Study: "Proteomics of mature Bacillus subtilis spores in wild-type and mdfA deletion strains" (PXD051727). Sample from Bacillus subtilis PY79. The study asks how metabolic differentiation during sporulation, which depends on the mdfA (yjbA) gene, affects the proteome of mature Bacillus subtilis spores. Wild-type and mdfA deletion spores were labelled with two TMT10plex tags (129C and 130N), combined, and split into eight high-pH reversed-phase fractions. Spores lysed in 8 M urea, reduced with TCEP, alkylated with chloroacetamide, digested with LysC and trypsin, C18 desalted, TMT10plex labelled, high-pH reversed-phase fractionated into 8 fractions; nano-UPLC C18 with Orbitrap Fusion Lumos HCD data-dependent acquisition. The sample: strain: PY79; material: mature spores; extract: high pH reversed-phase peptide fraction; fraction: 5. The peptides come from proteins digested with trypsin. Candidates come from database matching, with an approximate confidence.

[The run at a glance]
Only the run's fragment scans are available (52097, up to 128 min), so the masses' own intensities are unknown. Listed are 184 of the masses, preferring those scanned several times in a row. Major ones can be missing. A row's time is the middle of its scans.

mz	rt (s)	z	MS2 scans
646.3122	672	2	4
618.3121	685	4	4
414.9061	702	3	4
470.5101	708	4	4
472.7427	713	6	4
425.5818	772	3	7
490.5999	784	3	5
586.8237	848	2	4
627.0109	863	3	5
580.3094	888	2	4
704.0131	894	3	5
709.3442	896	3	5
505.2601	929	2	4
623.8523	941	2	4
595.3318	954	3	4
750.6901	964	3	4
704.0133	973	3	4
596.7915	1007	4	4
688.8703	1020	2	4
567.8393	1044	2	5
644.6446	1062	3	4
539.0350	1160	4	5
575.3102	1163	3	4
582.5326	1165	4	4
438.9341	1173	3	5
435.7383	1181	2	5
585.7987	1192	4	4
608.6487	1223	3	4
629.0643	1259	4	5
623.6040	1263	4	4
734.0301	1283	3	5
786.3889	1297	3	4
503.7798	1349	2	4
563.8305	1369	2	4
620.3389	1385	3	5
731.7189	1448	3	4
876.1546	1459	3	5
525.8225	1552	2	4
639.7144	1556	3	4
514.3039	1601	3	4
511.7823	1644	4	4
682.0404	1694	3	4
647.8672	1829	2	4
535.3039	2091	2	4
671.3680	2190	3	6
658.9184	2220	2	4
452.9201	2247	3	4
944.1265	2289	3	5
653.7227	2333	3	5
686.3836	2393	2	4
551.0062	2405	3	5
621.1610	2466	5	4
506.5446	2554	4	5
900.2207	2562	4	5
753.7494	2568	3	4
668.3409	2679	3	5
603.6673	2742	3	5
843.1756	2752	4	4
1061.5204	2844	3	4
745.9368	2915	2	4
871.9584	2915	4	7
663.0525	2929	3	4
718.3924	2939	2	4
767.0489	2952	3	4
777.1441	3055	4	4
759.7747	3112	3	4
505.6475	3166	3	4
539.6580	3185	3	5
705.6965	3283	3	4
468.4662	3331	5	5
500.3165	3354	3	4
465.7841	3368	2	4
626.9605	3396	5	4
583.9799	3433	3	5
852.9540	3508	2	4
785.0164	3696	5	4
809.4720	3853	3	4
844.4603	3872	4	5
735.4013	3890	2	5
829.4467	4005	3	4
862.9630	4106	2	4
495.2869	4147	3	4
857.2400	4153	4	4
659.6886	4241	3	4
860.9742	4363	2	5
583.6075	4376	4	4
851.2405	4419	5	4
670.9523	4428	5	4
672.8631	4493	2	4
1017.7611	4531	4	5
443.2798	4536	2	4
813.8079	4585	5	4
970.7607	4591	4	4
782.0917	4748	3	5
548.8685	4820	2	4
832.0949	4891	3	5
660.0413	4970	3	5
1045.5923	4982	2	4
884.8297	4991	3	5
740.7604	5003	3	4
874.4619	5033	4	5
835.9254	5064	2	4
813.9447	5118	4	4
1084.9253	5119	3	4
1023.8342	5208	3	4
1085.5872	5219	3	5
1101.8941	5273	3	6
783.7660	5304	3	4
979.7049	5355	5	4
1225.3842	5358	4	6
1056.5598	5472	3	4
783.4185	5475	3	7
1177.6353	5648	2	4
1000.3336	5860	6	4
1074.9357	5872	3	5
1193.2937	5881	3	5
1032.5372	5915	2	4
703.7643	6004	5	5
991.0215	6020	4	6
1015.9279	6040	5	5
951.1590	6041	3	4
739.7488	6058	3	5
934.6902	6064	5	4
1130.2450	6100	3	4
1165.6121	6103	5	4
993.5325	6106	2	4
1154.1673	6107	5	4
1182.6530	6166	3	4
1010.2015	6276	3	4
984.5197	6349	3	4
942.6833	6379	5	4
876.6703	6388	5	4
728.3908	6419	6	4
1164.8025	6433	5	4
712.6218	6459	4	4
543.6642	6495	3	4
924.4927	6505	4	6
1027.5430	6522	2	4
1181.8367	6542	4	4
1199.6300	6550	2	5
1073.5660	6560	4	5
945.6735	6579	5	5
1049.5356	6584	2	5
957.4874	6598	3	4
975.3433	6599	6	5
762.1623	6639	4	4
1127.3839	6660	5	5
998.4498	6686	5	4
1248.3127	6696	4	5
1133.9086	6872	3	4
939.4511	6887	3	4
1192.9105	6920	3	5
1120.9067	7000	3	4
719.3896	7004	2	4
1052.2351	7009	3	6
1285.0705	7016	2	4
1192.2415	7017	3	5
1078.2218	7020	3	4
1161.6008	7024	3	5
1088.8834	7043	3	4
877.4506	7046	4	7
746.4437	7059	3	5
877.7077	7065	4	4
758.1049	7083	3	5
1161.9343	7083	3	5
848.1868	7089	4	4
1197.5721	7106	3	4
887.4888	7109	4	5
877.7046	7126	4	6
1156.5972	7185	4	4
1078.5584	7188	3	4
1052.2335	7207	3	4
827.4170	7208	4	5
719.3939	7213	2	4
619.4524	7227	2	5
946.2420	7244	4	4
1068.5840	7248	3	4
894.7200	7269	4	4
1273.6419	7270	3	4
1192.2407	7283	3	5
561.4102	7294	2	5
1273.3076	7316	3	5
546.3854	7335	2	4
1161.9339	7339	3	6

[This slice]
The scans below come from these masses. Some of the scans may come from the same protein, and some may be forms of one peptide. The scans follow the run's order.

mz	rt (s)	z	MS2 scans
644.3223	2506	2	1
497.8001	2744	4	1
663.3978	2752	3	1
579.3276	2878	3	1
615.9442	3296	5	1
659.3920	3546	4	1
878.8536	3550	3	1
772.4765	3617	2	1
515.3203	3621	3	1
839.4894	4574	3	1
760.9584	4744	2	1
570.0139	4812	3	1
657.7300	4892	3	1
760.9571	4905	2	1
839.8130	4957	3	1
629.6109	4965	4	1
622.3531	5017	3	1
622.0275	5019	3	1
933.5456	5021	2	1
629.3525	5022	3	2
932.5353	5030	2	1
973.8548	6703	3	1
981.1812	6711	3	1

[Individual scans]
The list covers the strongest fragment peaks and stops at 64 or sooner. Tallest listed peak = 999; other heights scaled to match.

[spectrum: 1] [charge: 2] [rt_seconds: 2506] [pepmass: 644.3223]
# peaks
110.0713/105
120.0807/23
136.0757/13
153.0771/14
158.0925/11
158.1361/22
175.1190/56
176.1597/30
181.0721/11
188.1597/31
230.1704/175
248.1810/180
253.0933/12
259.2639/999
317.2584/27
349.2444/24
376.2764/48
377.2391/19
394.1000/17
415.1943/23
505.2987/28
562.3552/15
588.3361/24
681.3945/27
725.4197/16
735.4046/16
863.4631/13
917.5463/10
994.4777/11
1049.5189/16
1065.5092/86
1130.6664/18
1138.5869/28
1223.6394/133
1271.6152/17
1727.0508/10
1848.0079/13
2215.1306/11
Best match: [+229.1629]-FQM[+15.9949]FQADR - uncertain
Protein: Spore coat polysaccharide biosynthesis protein SpsE (spsE, P39625), if the peptide is right
Assigned peaks: 120.0807 -> immonium F; 158.0925 -> y1-NH3; 175.1190 -> y1; 230.1704 -> tag ion; 349.2444 -> a1; 377.2391 -> b1; 505.2987 -> b2; 588.3361 -> b3-CH4SO; 735.4046 -> b4-CH4SO; 863.4631 -> b5-CH4SO; 1049.5189 -> b7-CH4SO

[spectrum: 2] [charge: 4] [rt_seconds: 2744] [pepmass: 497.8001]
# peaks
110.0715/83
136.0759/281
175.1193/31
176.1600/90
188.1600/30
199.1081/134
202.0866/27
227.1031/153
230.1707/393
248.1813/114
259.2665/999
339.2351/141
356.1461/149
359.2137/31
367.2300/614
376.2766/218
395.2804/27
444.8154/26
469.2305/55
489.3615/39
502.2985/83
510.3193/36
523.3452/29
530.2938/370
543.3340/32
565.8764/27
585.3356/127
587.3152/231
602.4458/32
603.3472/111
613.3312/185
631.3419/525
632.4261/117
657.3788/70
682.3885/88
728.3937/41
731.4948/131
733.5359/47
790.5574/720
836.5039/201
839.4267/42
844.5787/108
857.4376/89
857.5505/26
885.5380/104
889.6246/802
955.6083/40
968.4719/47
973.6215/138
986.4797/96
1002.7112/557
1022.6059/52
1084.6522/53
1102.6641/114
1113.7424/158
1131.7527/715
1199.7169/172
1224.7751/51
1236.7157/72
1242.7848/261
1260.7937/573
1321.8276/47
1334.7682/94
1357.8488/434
Best match: [+229.1629]-HYTPEELVGK[+229.1629]K[+229.1629] - secure
Protein: Methionine--tRNA ligase (metG, P37465)
Assigned peaks: 110.0715 -> immonium H; 136.0759 -> immonium Y; 199.1081 -> internal TP; 227.1031 -> internal PE; 230.1707 -> tag ion; 339.2351 -> a1; 356.1461 -> internal PEE; 367.2300 -> b1; 376.2766 -> y1; 469.2305 -> internal PEEL; 502.2985 -> a2; 530.2938 -> b2; 603.3472 -> a3; 613.3312 -> b3-H2O; 631.3419 -> b3; 728.3937 -> b4; 733.5359 -> y2; 790.5574 -> y3; 839.4267 -> b5-H2O; 857.4376 -> b5; 889.6246 -> y4; 968.4719 -> b6-H2O; 986.4797 -> b6; 1002.7112 -> y5; 1113.7424 -> y6-H2O; 1131.7527 -> y6; 1242.7848 -> y7-H2O; 1260.7937 -> y7; 1357.8488 -> y8

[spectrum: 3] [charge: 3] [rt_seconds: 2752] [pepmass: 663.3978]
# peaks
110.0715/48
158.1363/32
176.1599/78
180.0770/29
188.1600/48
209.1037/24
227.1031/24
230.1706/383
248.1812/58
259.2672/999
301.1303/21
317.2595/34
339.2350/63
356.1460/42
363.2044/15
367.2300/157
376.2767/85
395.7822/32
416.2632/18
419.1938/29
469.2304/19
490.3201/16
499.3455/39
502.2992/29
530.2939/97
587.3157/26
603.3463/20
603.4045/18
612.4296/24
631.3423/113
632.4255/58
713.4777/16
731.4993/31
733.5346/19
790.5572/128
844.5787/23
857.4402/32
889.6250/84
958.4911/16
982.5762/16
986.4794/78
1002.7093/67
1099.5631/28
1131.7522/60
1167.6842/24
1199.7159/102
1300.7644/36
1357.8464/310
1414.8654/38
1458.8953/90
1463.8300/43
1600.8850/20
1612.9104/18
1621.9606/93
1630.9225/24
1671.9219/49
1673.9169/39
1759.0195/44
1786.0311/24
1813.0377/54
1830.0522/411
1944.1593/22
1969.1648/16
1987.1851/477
The same neutral mass as scan 2, at another charge and at about the same time. The peaks in common include scan 2's b6, y1, y2, y3, y4, y5, y6 and y8.
Best match: [+229.1629]-HYTPEELVGK[+229.1629]K[+229.1629] - secure
Protein: Methionine--tRNA ligase (metG, P37465)
Assigned peaks: 110.0715 -> immonium H; 230.1706 -> tag ion; 339.2350 -> a1; 356.1460 -> internal PEE; 367.2300 -> b1; 376.2767 -> y1; 395.7822 -> y3++; 469.2304 -> internal PEEL; 502.2992 -> a2; 530.2939 -> b2; 603.3463 -> a3; 631.3423 -> b3; 733.5346 -> y2; 790.5572 -> y3; 857.4402 -> b5; 889.6250 -> y4; 958.4911 -> a6; 986.4794 -> b6; 1002.7093 -> y5; 1099.5631 -> b7; 1131.7522 -> y6; 1357.8464 -> y8; 1458.8953 -> y9; 1612.9104 -> b10; 1621.9606 -> y10

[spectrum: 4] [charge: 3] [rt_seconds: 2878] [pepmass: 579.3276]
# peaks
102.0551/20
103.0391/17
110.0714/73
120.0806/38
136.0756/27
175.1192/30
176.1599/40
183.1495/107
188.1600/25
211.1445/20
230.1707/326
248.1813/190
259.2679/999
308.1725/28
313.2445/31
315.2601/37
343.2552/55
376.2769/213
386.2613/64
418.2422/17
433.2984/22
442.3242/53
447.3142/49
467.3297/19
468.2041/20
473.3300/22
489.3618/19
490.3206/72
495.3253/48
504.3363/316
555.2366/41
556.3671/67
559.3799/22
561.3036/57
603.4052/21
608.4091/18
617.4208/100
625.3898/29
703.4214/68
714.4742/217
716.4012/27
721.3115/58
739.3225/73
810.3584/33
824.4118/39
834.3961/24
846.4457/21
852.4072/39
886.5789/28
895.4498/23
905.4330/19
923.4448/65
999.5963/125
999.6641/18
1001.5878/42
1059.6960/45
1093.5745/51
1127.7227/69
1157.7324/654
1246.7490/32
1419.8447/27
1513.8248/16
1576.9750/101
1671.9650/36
Best match: IGHC[+57.0215]SPSIAVPIGAK[+229.1629] - secure
Protein: Probable murein peptide carboxypeptidase (ykfA, O34851)
Assigned peaks: 110.0714 -> immonium H; 230.1707 -> tag ion; 308.1725 -> b3; 376.2769 -> y1; 447.3142 -> y2; 468.2041 -> b4; 504.3363 -> y3; 555.2366 -> b5; 617.4208 -> y4; 714.4742 -> y5; 721.3115 -> b7-H2O; 739.3225 -> b7; 824.4118 -> a8; 834.3961 -> b8-H2O; 852.4072 -> b8; 895.4498 -> a9; 905.4330 -> b9-H2O; 923.4448 -> b9

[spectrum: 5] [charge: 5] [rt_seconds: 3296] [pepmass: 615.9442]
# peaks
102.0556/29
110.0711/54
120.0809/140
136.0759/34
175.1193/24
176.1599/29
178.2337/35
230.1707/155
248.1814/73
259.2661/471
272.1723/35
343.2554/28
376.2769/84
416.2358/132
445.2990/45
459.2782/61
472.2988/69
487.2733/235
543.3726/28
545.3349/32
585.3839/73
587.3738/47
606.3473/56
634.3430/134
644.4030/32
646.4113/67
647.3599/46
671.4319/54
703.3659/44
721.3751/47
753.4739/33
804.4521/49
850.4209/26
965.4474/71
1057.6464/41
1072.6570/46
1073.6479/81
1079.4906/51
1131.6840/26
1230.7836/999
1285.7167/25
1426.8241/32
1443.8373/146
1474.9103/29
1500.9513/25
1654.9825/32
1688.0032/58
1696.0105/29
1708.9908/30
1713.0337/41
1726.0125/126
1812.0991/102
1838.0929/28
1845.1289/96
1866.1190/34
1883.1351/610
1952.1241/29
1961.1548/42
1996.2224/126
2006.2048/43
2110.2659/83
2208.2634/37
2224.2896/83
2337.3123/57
Best match: [+229.1629]-GEAFSEDNIAVLRPGQK[+229.1629]PQGLHPR isolated at M+1 - secure
Protein: Spore coat polysaccharide biosynthesis protein SpsE (spsE, P39625)
Assigned peaks: 102.0556 -> immonium E; 110.0711 -> immonium H; 120.0809 -> immonium F; 175.1193 -> y1; 230.1707 -> tag ion; 272.1723 -> y2; 416.2358 -> b2; 459.2782 -> a3; 487.2733 -> b3; 606.3473 -> a4; 634.3430 -> b4; 703.3659 -> b5-H2O; 721.3751 -> b5; 804.4521 -> y7; 850.4209 -> b6; 965.4474 -> b7; 1079.4906 -> b8; 1285.7167 -> y21-H2O++; 1426.8241 -> y11-NH3; 1443.8373 -> y11; 1696.0105 -> y13-NH3; 1713.0337 -> y13; 1812.0991 -> y14; 1866.1190 -> y15-NH3; 1883.1351 -> y15; 1996.2224 -> y16; 2110.2659 -> y17; 2208.2634 -> y18-NH3; 2337.3123 -> y19-NH3

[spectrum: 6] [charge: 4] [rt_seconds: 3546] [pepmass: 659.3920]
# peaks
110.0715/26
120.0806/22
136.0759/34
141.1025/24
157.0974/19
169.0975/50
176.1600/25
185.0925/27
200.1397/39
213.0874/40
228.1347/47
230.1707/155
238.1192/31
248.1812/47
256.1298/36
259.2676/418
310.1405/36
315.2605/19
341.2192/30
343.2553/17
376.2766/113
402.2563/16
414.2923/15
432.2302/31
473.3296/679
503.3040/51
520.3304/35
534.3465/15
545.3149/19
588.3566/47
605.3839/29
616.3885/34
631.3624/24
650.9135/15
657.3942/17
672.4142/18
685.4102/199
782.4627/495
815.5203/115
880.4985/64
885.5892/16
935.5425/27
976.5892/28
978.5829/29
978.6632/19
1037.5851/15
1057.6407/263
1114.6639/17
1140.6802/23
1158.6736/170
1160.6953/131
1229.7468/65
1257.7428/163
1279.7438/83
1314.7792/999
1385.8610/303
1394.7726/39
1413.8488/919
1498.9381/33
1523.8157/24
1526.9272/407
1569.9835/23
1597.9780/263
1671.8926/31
Best match: [+229.1629]-ALNK[+229.1629]GDTVGVIAPASPPDPK[+229.1629] - secure
Protein: Probable murein peptide carboxypeptidase (ykfA, O34851)
Assigned peaks: 141.1025 -> internal AP-CO; 157.0974 -> internal VG; 169.0975 -> internal AP; 185.0925 -> internal SP; 200.1397 -> internal LN-CO; 213.0874 -> internal PD; 228.1347 -> internal LN; 230.1707 -> tag ion; 238.1192 -> internal PAS-H2O; 256.1298 -> internal PAS; 310.1405 -> internal PPD; 341.2192 -> internal GVIA; 376.2766 -> y1; 414.2923 -> b2; 473.3296 -> y2; 588.3566 -> y3; 631.3624 -> internal K[+229.1629]GDT; 685.4102 -> y4; 782.4627 -> y5; 885.5892 -> b4; 1037.5851 -> y8; 1057.6407 -> b6; 1140.6802 -> b7-H2O; 1314.7792 -> b9; 1385.8610 -> a10; 1413.8488 -> b10; 1498.9381 -> a11; 1526.9272 -> b11; 1569.9835 -> a12; 1597.9780 -> b12

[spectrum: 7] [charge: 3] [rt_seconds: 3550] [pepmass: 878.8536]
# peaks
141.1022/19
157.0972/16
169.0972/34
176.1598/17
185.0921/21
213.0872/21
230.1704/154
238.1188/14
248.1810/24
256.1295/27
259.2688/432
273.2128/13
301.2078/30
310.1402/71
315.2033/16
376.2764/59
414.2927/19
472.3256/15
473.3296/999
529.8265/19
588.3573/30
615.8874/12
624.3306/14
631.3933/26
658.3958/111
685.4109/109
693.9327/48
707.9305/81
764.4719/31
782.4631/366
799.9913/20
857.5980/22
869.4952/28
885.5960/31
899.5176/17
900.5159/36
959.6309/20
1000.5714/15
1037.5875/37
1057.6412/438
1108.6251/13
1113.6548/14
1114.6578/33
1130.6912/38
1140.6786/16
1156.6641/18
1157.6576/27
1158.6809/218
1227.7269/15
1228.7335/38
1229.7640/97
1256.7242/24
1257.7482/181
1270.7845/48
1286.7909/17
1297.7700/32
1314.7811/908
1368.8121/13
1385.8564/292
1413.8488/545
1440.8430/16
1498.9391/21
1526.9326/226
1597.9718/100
The same neutral mass as scan 6, at another charge and at about the same time. The peaks in common include that scan's b11, b12, y1, y2, y3, y4, y5 and y8.
Best match: [+229.1629]-ALNK[+229.1629]GDTVGVIAPASPPDPK[+229.1629] - secure
Protein: Probable murein peptide carboxypeptidase (ykfA, O34851)
Assigned peaks: 141.1022 -> internal AP-CO; 157.0972 -> internal VG; 169.0972 -> internal AP; 185.0921 -> internal SP; 213.0872 -> internal PD; 230.1704 -> tag ion; 238.1188 -> internal PAS-H2O; 256.1295 -> internal PAS; 273.2128 -> a1; 301.2078 -> b1; 310.1402 -> internal PPD; 376.2764 -> y1; 414.2927 -> b2; 473.3296 -> y2; 588.3573 -> y3; 685.4109 -> y4; 782.4631 -> y5; 857.5980 -> a4; 869.4952 -> y6; 885.5960 -> b4; 1037.5875 -> y8; 1057.6412 -> b6; 1108.6251 -> y9; 1130.6912 -> a7; 1140.6786 -> b7-H2O; 1158.6809 -> b7; 1229.7640 -> a8; 1257.7482 -> b8; 1286.7909 -> a9; 1314.7811 -> b9; 1385.8564 -> a10; 1413.8488 -> b10; 1498.9391 -> a11; 1526.9326 -> b11; 1597.9718 -> b12

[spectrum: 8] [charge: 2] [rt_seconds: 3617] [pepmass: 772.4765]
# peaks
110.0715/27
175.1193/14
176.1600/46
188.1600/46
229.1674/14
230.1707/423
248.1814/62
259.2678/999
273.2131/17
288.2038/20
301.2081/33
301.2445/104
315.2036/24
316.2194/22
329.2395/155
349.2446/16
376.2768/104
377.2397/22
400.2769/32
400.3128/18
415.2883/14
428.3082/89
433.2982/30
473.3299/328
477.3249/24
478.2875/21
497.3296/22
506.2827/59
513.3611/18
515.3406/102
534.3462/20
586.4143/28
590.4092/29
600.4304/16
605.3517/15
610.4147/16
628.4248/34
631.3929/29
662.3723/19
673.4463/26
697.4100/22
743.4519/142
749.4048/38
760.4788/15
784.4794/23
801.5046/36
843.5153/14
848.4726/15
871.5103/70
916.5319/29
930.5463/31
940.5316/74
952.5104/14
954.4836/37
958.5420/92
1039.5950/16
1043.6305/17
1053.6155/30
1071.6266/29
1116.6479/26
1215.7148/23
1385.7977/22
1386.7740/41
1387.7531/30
Best match: [+229.1629]-VVSIDQSLPK[+229.1629] - secure
Protein: Methionine--tRNA ligase (metG, P37465)
Assigned peaks: 230.1707 -> tag ion; 301.2445 -> a1; 329.2395 -> b1; 376.2768 -> y1; 400.3128 -> a2; 428.3082 -> b2; 473.3299 -> y2; 497.3296 -> b3-H2O; 515.3406 -> b3; 586.4143 -> y3; 600.4304 -> a4; 610.4147 -> b4-H2O; 628.4248 -> b4; 673.4463 -> y4; 743.4519 -> b5; 784.4794 -> y5-NH3; 801.5046 -> y5; 843.5153 -> a6; 871.5103 -> b6; 916.5319 -> y6; 930.5463 -> a7; 940.5316 -> b7-H2O; 958.5420 -> b7; 1043.6305 -> a8; 1053.6155 -> b8-H2O; 1071.6266 -> b8; 1116.6479 -> y8; 1215.7148 -> y9
Apparently also in the isolation window: [+229.1629]-FEVGSVYTGK[+229.1629]/2 at m/z 772.94, with 433.2982 -> y2; 506.2827 -> b2; 534.3462 -> y3; 605.3517 -> b3; 662.3723 -> b4; 697.4100 -> y4; 749.4048 -> b5; 848.4726 -> b6; 1039.5950 -> y8

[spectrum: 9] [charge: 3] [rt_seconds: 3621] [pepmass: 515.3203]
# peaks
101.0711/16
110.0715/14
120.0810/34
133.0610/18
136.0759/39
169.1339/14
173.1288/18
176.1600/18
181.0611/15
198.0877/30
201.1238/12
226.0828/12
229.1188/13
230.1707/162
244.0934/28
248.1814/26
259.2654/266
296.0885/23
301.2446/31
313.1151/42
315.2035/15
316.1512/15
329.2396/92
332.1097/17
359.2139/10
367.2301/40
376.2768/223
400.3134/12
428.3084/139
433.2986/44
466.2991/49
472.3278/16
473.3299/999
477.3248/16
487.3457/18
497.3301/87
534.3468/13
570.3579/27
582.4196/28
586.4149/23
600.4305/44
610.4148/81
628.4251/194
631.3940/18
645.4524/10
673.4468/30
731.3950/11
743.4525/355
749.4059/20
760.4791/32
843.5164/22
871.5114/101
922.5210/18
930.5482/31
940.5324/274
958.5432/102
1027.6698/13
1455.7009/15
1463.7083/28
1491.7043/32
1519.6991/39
The same neutral mass as scan 8, at another charge and at about the same time. Recurring here: that scan's b4, b5, b6, b7, y1, y2, y3 and y4.
Best match: [+229.1629]-VVSIDQSLPK[+229.1629] - secure
Protein: Methionine--tRNA ligase (metG, P37465)
Assigned peaks: 101.0711 -> immonium Q; 173.1288 -> internal SI-CO; 201.1238 -> internal SI; 229.1188 -> internal ID; 230.1707 -> tag ion; 244.0934 -> internal DQ; 301.2446 -> a1; 316.1512 -> internal SID; 329.2396 -> b1; 376.2768 -> y1; 400.3134 -> a2; 428.3084 -> b2; 473.3299 -> y2; 487.3457 -> a3; 497.3301 -> b3-H2O; 586.4149 -> y3; 600.4305 -> a4; 610.4148 -> b4-H2O; 628.4251 -> b4; 673.4468 -> y4; 743.4525 -> b5; 843.5164 -> a6; 871.5114 -> b6; 930.5482 -> a7; 940.5324 -> b7-H2O; 958.5432 -> b7

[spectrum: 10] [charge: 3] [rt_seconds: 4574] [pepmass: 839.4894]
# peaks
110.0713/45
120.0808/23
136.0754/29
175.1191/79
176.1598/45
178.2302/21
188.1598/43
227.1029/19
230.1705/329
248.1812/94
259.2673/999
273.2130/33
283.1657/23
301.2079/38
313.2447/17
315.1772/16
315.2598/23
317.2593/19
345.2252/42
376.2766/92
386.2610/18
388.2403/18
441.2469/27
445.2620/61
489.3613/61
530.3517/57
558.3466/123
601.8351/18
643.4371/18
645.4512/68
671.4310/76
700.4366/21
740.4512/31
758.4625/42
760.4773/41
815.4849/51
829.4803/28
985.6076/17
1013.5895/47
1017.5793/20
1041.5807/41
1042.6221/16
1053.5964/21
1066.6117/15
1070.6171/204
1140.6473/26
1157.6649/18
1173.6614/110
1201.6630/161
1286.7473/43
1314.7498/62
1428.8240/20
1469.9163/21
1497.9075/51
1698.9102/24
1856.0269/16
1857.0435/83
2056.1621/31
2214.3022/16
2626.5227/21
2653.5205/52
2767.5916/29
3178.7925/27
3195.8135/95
Best match: [+229.1629]-LRGELSQGMILAGEADGVLK[+229.1629] isolated at M+1 - probable
Protein: Methionine--tRNA ligase (metG, P37465)
Assigned peaks: 230.1705 -> tag ion; 315.2598 -> a1; 376.2766 -> y1; 489.3613 -> y2; 645.4512 -> y4; 760.4773 -> y5; 985.6076 -> a7; 1013.5895 -> b7; 1017.5793 -> y8; 1042.6221 -> a8; 1053.5964 -> b8-NH3; 1070.6171 -> b8; 1173.6614 -> a9; 1201.6630 -> b9; 1286.7473 -> a10; 1314.7498 -> b10

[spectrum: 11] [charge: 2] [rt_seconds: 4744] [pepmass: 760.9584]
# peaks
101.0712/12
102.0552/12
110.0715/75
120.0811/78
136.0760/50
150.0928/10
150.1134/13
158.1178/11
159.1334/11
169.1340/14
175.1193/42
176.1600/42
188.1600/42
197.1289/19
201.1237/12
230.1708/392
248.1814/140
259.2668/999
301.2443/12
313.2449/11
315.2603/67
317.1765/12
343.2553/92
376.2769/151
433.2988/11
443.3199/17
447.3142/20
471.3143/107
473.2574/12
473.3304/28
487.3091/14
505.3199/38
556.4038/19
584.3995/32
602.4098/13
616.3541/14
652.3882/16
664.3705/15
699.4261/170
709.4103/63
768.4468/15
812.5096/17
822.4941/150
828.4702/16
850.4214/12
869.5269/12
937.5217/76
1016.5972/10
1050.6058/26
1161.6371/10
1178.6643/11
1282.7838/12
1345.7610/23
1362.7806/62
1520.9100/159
Best match: [+229.1629]-LQLDLGFEK[+229.1629] - secure
Protein: Methionine--tRNA ligase (metG, P37465)
Assigned peaks: 101.0712 -> immonium Q; 102.0552 -> immonium E; 120.0811 -> immonium F; 230.1708 -> tag ion; 315.2603 -> a1; 343.2553 -> b1; 376.2769 -> y1; 443.3199 -> a2; 471.3143 -> b2; 487.3091 -> y2-H2O; 505.3199 -> y2; 556.4038 -> a3; 584.3995 -> b3; 652.3882 -> y3; 699.4261 -> b4; 709.4103 -> y4; 812.5096 -> b5; 822.4941 -> y5; 869.5269 -> b6; 937.5217 -> y6; 1016.5972 -> b7; 1050.6058 -> y7; 1161.6371 -> y8-NH3; 1178.6643 -> y8; 1520.9100 -> precursor

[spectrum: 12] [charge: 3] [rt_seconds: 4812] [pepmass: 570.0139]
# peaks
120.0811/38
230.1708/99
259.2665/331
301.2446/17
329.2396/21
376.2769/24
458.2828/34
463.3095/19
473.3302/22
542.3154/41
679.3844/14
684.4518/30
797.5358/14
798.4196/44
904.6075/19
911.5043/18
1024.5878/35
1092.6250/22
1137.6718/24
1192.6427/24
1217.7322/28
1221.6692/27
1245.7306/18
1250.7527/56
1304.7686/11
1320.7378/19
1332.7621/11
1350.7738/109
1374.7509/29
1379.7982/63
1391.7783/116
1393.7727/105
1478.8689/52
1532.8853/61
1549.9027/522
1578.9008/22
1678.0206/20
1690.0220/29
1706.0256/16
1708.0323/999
Best match: [+229.1629]-VLELSPSILEK[+229.1629] + a sodium ion in place of a proton (+21.982 Da) (site open) - outside chance; [+229.1629]-EVMK[+229.1629]DALSK[+229.1629] - outside chance
Protein: PA14 domain-containing protein (J5227_08205, A0A8I1WFN8), if the peptide is right
Assigned peaks under the best match: 230.1708 -> tag ion; 301.2446 -> a1; 329.2396 -> b1; 376.2769 -> y1; 684.4518 -> b4; 1024.5878 -> y7; 1137.6718 -> y8; 1304.7686 -> a10; 1332.7621 -> b10; 1379.7982 -> y10; 1708.0323 -> precursor

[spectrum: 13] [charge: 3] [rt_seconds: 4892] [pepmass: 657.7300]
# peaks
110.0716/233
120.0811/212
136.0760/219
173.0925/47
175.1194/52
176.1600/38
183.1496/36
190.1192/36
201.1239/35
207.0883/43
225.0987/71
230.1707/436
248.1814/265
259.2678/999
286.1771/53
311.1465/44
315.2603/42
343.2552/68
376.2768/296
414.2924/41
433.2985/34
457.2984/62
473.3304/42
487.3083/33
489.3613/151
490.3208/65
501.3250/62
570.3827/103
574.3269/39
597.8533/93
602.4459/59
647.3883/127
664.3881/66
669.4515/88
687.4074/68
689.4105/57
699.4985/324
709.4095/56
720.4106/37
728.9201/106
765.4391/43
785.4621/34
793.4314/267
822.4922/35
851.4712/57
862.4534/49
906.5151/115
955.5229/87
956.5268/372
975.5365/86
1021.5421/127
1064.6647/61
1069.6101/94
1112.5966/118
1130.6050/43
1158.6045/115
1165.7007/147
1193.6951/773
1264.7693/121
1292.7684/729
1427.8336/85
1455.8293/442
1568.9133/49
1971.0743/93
Best match: [+229.1629]-IASYEIN[+0.9840]HLPLLK[+229.1629] isolated at M+1 - probable
Protein: Spore coat polysaccharide biosynthesis protein SpsE (spsE, P39625)
Assigned peaks: 110.0716 -> immonium H; 136.0760 -> immonium Y; 230.1707 -> tag ion; 315.2603 -> a1; 343.2552 -> b1; 376.2768 -> y1; 414.2924 -> b2; 473.3304 -> a3; 489.3613 -> y2; 501.3250 -> b3; 602.4459 -> y3; 664.3881 -> b4; 699.4985 -> y4; 765.4391 -> a5; 793.4314 -> b5; 906.5151 -> b6; 1021.5421 -> b7; 1064.6647 -> y7; 1130.6050 -> a8; 1158.6045 -> b8

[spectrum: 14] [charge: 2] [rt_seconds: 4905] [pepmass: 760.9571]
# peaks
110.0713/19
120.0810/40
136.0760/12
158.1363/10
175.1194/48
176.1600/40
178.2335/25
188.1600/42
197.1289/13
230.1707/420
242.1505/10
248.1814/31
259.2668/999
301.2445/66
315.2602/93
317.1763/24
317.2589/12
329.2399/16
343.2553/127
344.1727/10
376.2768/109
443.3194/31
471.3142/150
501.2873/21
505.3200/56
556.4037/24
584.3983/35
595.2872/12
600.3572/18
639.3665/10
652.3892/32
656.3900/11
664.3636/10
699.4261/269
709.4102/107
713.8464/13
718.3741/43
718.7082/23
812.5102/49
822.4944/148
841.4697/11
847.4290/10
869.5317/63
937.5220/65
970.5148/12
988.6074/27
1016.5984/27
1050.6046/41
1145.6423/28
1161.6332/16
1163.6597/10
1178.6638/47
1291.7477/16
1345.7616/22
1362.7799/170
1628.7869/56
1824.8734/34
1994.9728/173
Same precursor as scan 11, but 3 min later. The peaks in common include scan 11's y1, y2, y3, y4, y5, y6, y7 and y8.
Best match: [+229.1629]-LQLDLGFEK[+229.1629] - secure
Protein: Methionine--tRNA ligase (metG, P37465)
Assigned peaks: 120.0810 -> immonium F; 230.1707 -> tag ion; 315.2602 -> a1; 343.2553 -> b1; 376.2768 -> y1; 443.3194 -> a2; 471.3142 -> b2; 505.3200 -> y2; 556.4037 -> a3; 584.3983 -> b3; 652.3892 -> y3; 699.4261 -> b4; 709.4102 -> y4; 812.5102 -> b5; 822.4944 -> y5; 869.5317 -> b6; 937.5220 -> y6; 988.6074 -> a7; 1016.5984 -> b7; 1050.6046 -> y7; 1145.6423 -> b8; 1161.6332 -> y8-NH3; 1178.6638 -> y8

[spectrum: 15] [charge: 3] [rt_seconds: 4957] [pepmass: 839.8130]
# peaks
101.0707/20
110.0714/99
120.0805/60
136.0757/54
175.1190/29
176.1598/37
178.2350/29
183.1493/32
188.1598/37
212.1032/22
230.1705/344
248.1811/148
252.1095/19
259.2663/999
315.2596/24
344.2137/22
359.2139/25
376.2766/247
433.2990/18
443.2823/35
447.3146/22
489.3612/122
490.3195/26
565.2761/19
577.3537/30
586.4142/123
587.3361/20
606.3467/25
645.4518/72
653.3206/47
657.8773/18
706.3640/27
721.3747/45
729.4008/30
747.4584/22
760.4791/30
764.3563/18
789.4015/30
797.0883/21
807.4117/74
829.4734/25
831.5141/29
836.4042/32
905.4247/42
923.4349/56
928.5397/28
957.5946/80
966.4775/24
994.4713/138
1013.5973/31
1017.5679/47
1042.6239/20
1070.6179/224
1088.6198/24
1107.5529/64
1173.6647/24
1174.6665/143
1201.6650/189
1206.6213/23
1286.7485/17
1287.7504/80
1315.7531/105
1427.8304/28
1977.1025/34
Best match: [+229.1629]-LRGELSQGMILAGEADGVLK[+229.1629] isolated at M+2 - secure
Protein: Methionine--tRNA ligase (metG, P37465)
Assigned peaks: 101.0707 -> immonium Q; 230.1705 -> tag ion; 315.2596 -> a1; 376.2766 -> y1; 489.3612 -> y2; 645.4518 -> y4; 657.8773 -> b10++; 760.4791 -> y5; 831.5141 -> y6; 1013.5973 -> b7; 1042.6239 -> a8; 1070.6179 -> b8; 1088.6198 -> y9; 1173.6647 -> a9; 1174.6665 -> a9 isotope; 1201.6650 -> b9; 1427.8304 -> b11

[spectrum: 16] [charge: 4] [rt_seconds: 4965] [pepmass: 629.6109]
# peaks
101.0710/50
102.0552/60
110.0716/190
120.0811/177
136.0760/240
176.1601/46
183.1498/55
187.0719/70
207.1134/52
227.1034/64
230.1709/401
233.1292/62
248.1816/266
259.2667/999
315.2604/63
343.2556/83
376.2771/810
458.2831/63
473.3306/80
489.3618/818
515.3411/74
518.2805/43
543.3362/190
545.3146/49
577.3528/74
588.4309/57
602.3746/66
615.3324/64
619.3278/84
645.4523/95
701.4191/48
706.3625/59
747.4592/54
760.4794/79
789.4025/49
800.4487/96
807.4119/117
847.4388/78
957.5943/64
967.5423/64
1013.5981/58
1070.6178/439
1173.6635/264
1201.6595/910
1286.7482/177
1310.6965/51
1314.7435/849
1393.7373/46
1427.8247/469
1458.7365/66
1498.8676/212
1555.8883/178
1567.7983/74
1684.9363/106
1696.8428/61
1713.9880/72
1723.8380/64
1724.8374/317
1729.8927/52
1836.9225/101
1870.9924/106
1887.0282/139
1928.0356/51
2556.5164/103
Best match: [+229.1629]-LRGELSQGMILAGEADGVLK[+229.1629] - secure
Protein: Methionine--tRNA ligase (metG, P37465)
Assigned peaks: 101.0710 -> immonium Q; 102.0552 -> immonium E; 187.0719 -> internal GE; 230.1709 -> tag ion; 315.2604 -> a1; 343.2556 -> b1; 376.2771 -> y1; 489.3618 -> y2; 588.4309 -> y3; 645.4523 -> y4; 760.4794 -> y5; 1013.5981 -> b7; 1070.6178 -> b8; 1173.6635 -> a9; 1201.6595 -> b9; 1286.7482 -> a10; 1314.7435 -> b10; 1427.8247 -> b11; 1498.8676 -> b12; 1555.8883 -> b13; 1684.9363 -> b14; 1870.9924 -> b16

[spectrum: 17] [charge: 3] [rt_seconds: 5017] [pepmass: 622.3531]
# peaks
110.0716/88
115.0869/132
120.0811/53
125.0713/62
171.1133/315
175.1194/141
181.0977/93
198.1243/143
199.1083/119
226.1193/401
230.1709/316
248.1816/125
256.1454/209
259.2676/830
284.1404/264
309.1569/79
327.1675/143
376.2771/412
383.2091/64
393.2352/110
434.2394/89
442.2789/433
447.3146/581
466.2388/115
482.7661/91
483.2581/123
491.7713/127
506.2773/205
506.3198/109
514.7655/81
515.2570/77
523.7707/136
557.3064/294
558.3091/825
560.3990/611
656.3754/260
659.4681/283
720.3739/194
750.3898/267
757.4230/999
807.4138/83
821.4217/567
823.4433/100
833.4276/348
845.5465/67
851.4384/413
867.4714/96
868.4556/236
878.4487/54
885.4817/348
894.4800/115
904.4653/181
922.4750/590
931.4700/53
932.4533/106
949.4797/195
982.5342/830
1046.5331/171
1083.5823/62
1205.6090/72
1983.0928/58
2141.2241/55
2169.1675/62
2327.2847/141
Best match: [+229.1629]-YIDETAPWVLAK[+229.1629] isolated at M+1 - probable
Protein: Methionine--tRNA ligase (metG, P37465)
Assigned peaks: 230.1709 -> tag ion; 376.2771 -> y1; 383.2091 -> internal PWV; 393.2352 -> b1; 447.3146 -> y2; 506.3198 -> b2; 560.3990 -> y3; 659.4681 -> y4; 750.3898 -> b4; 823.4433 -> a5; 833.4276 -> b5-H2O; 845.5465 -> y5; 851.4384 -> b5; 894.4800 -> a6; 904.4653 -> b6-H2O; 922.4750 -> b6; 1205.6090 -> b8

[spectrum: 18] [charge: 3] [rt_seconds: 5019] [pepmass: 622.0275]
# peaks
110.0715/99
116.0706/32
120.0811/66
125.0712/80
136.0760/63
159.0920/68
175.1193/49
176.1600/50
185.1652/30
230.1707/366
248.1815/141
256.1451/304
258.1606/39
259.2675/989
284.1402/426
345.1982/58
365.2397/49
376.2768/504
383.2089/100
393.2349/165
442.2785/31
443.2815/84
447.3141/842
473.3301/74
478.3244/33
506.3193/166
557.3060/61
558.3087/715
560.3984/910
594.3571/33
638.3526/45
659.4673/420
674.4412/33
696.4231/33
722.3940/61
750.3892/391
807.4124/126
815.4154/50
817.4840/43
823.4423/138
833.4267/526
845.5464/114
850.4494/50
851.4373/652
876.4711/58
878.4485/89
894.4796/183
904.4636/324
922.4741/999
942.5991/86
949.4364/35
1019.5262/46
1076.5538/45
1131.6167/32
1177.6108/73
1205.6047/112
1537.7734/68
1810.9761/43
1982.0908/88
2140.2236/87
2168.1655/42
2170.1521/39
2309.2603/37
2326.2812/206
Best match: [+229.1629]-YIDETAPWVLAK[+229.1629] - secure
Protein: Methionine--tRNA ligase (metG, P37465)
Assigned peaks: 136.0760 -> immonium Y; 159.0920 -> immonium W; 230.1707 -> tag ion; 256.1451 -> internal PW-CO; 284.1402 -> internal PW; 365.2397 -> a1; 376.2768 -> y1; 383.2089 -> internal PWV; 393.2349 -> b1; 447.3141 -> y2; 478.3244 -> a2; 506.3193 -> b2; 560.3984 -> y3; 659.4673 -> y4; 722.3940 -> a4; 750.3892 -> b4; 823.4423 -> a5; 833.4267 -> b5-H2O; 845.5464 -> y5; 851.4373 -> b5; 894.4796 -> a6; 904.4636 -> b6-H2O; 922.4741 -> b6; 942.5991 -> y6; 1019.5262 -> b7; 1177.6108 -> a8; 1205.6047 -> b8

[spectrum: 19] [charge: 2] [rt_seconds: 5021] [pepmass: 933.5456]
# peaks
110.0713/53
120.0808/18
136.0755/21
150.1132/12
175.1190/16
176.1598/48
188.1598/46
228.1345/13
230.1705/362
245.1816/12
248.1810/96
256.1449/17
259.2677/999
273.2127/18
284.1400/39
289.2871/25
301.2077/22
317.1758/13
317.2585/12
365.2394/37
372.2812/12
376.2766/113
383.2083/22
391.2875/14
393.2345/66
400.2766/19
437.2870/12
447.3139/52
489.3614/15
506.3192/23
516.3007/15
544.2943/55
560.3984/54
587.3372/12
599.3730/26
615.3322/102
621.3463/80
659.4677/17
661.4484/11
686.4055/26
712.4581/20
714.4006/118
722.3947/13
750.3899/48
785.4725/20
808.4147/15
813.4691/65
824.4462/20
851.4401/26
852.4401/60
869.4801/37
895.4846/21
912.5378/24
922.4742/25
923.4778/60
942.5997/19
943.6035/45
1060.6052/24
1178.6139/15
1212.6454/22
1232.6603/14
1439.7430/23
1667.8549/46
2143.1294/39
Best match: [+229.1629]-YIDETAPWVLAK[+229.1629] isolated at M+2 - probable
Protein: Methionine--tRNA ligase (metG, P37465)
Assigned peaks: 136.0755 -> immonium Y; 230.1705 -> tag ion; 365.2394 -> a1; 376.2766 -> y1; 393.2345 -> b1; 447.3139 -> y2; 506.3192 -> b2; 560.3984 -> y3; 621.3463 -> b3; 659.4677 -> y4; 722.3947 -> a4; 750.3899 -> b4; 851.4401 -> b5; 852.4401 -> b5 isotope; 922.4742 -> b6; 923.4778 -> b6 isotope; 942.5997 -> y6; 943.6035 -> y6 isotope

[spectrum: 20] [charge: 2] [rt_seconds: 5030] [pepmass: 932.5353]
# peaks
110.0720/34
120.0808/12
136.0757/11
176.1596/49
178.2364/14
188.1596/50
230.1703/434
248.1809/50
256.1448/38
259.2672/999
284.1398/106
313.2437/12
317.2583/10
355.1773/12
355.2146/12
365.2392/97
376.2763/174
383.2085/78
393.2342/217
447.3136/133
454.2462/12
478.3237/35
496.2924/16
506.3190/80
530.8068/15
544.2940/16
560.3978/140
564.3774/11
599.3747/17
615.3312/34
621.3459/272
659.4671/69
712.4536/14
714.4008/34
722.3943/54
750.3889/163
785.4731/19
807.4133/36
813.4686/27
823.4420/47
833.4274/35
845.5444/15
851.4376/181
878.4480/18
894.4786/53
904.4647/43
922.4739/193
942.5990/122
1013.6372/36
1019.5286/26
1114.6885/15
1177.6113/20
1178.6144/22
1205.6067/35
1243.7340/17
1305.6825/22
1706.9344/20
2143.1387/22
Same neutral mass as scan 18, at another charge and at about the same time. Recurring here: scan 18's b7, b8, y1, y2, y3, y4, y5 and y6.
Best match: [+229.1629]-YIDETAPWVLAK[+229.1629] - secure
Protein: Methionine--tRNA ligase (metG, P37465)
Assigned peaks: 136.0757 -> immonium Y; 230.1703 -> tag ion; 256.1448 -> internal PW-CO; 284.1398 -> internal PW; 355.1773 -> internal APW; 365.2392 -> a1; 376.2763 -> y1; 383.2085 -> internal PWV; 393.2342 -> b1; 447.3136 -> y2; 454.2462 -> internal APWV; 478.3237 -> a2; 496.2924 -> internal PWVL; 506.3190 -> b2; 560.3978 -> y3; 621.3459 -> b3; 659.4671 -> y4; 722.3943 -> a4; 750.3889 -> b4; 823.4420 -> a5; 833.4274 -> b5-H2O; 845.5444 -> y5; 851.4376 -> b5; 894.4786 -> a6; 904.4647 -> b6-H2O; 922.4739 -> b6; 942.5990 -> y6; 1013.6372 -> y7; 1019.5286 -> b7; 1114.6885 -> y8; 1177.6113 -> a8; 1178.6144 -> a8 isotope; 1205.6067 -> b8; 1243.7340 -> y9

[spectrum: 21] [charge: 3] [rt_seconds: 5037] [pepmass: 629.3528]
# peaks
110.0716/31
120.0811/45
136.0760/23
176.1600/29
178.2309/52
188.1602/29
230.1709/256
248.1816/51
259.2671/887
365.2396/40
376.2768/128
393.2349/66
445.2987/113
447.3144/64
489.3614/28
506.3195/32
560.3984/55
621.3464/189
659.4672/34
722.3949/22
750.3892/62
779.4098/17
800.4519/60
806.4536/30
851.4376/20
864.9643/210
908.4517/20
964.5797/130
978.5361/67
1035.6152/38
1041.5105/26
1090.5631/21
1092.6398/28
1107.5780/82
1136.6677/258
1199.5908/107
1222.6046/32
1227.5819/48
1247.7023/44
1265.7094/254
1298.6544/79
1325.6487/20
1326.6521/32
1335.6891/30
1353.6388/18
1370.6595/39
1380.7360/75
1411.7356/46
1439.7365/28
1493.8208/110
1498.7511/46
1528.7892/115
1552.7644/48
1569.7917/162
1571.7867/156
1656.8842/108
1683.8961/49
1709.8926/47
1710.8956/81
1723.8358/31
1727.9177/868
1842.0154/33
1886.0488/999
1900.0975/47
Best match: unidentified

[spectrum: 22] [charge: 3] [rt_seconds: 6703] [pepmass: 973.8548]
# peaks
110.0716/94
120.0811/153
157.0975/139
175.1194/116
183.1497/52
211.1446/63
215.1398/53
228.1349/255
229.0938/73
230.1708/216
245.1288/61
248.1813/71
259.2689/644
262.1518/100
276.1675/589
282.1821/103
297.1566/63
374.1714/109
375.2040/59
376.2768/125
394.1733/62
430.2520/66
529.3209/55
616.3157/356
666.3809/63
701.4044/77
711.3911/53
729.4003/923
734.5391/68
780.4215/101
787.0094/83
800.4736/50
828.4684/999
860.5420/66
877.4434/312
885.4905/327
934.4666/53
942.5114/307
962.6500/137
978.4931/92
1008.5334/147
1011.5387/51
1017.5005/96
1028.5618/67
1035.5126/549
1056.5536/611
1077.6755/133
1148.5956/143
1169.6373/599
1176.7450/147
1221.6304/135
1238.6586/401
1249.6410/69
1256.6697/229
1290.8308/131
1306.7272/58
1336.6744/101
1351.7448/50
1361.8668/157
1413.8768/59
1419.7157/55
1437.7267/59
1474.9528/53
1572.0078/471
Best match: [+229.1629]-AEGELVGGNLSLLTSTLGTPFEIDTR - secure
Protein: Probable murein peptide carboxypeptidase (ykfA, O34851)
Assigned peaks: 120.0811 -> immonium F; 157.0975 -> internal VG; 175.1194 -> y1; 215.1398 -> internal LT; 228.1349 -> internal NL; 229.0938 -> internal GGN; 230.1708 -> tag ion; 245.1288 -> internal PF; 276.1675 -> y2; 374.1714 -> y3-NH3; 430.2520 -> b2; 616.3157 -> b4; 701.4044 -> a5; 711.3911 -> b5-H2O; 729.4003 -> b5; 800.4736 -> a6; 828.4684 -> b6; 877.4434 -> y7; 885.4905 -> b7; 942.5114 -> b8; 978.4931 -> y8; 1017.5005 -> y9-H2O; 1028.5618 -> a9; 1035.5126 -> y9; 1056.5536 -> b9; 1148.5956 -> y10; 1169.6373 -> b10; 1238.6586 -> b11-H2O; 1249.6410 -> y11; 1256.6697 -> b11; 1336.6744 -> y12; 1351.7448 -> b12-H2O; 1419.7157 -> y13-H2O; 1437.7267 -> y13

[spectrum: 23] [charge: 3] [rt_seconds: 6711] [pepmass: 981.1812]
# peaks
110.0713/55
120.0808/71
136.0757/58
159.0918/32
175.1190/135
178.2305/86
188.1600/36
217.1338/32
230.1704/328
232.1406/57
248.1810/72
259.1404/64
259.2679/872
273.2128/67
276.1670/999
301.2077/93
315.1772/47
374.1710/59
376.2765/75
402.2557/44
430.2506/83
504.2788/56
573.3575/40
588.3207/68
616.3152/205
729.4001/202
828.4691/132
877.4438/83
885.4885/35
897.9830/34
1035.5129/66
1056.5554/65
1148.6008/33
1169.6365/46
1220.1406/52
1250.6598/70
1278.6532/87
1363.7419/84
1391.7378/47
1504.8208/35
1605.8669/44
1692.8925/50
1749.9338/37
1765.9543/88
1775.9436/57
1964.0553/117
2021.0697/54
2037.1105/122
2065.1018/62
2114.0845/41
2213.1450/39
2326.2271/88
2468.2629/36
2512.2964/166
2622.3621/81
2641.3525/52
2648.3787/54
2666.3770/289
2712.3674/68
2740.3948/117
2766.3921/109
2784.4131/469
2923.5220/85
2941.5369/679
Best match: not identified

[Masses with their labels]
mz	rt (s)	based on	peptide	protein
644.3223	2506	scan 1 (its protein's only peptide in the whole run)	[+229.1629]-FQM[+15.9949]FQADR (uncertain)	spsE, if the peptide is right (rests on one peptide)
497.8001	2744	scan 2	[+229.1629]-HYTPEELVGK[+229.1629]K[+229.1629]	metG
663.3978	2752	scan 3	[+229.1629]-HYTPEELVGK[+229.1629]K[+229.1629]	metG
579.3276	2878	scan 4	IGHC[+57.0215]SPSIAVPIGAK[+229.1629]	ykfA
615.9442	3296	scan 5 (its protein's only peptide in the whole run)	[+229.1629]-GEAFSEDNIAVLRPGQK[+229.1629]PQGLHPR isolated at M+1	spsE (rests on one peptide)
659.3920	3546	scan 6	[+229.1629]-ALNK[+229.1629]GDTVGVIAPASPPDPK[+229.1629]	ykfA
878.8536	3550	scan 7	[+229.1629]-ALNK[+229.1629]GDTVGVIAPASPPDPK[+229.1629]	ykfA
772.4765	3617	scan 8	[+229.1629]-VVSIDQSLPK[+229.1629]	metG
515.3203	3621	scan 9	[+229.1629]-VVSIDQSLPK[+229.1629]	metG
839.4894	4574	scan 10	[+229.1629]-LRGELSQGMILAGEADGVLK[+229.1629] isolated at M+1	metG
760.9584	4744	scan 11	[+229.1629]-LQLDLGFEK[+229.1629]	metG
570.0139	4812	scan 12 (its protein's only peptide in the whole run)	[+229.1629]-VLELSPSILEK[+229.1629] and a sodium ion in place of a proton (+21.982 Da), position not fixed by the fragments (only a guess)	PA14 domain-containing protein (A0A8I1WFN8), if the peptide is right (rests on one peptide)
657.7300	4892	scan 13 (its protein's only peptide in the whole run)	[+229.1629]-IASYEIN[+0.9840]HLPLLK[+229.1629] isolated at M+1	spsE (rests on one peptide)
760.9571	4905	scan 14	[+229.1629]-LQLDLGFEK[+229.1629]	metG
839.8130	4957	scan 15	[+229.1629]-LRGELSQGMILAGEADGVLK[+229.1629] isolated at M+2	metG
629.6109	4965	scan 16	[+229.1629]-LRGELSQGMILAGEADGVLK[+229.1629]	metG
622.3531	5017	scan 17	[+229.1629]-YIDETAPWVLAK[+229.1629] isolated at M+1	metG
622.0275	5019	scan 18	[+229.1629]-YIDETAPWVLAK[+229.1629]	metG
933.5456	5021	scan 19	[+229.1629]-YIDETAPWVLAK[+229.1629] isolated at M+2	metG
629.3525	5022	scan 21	unknown	-
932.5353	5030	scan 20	[+229.1629]-YIDETAPWVLAK[+229.1629]	metG
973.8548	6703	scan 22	[+229.1629]-AEGELVGGNLSLLTSTLGTPFEIDTR	ykfA
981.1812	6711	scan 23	unknown	-

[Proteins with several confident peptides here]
- Scans 2, 3, 8, 9, 10, 11, 14, 15, 16, 17, 18, 19 and 20: 5 peptides of Methionine--tRNA ligase (metG, P37465). These scans cover residues 437-448, 590-598, 608-618 and 630-659 of its 664 residues.
- Scans 4, 6, 7 and 22: 3 peptides of Probable murein peptide carboxypeptidase (ykfA, O34851). These scans cover residues 13-32, 182-207 and 282-296 of its 319 residues.
- Scans 5 and 13: 2 peptides of Spore coat polysaccharide biosynthesis protein SpsE (spsE, P39625). These scans cover residues 128-140 and 315-338 of its 373 residues. Scan 1 may belong here too.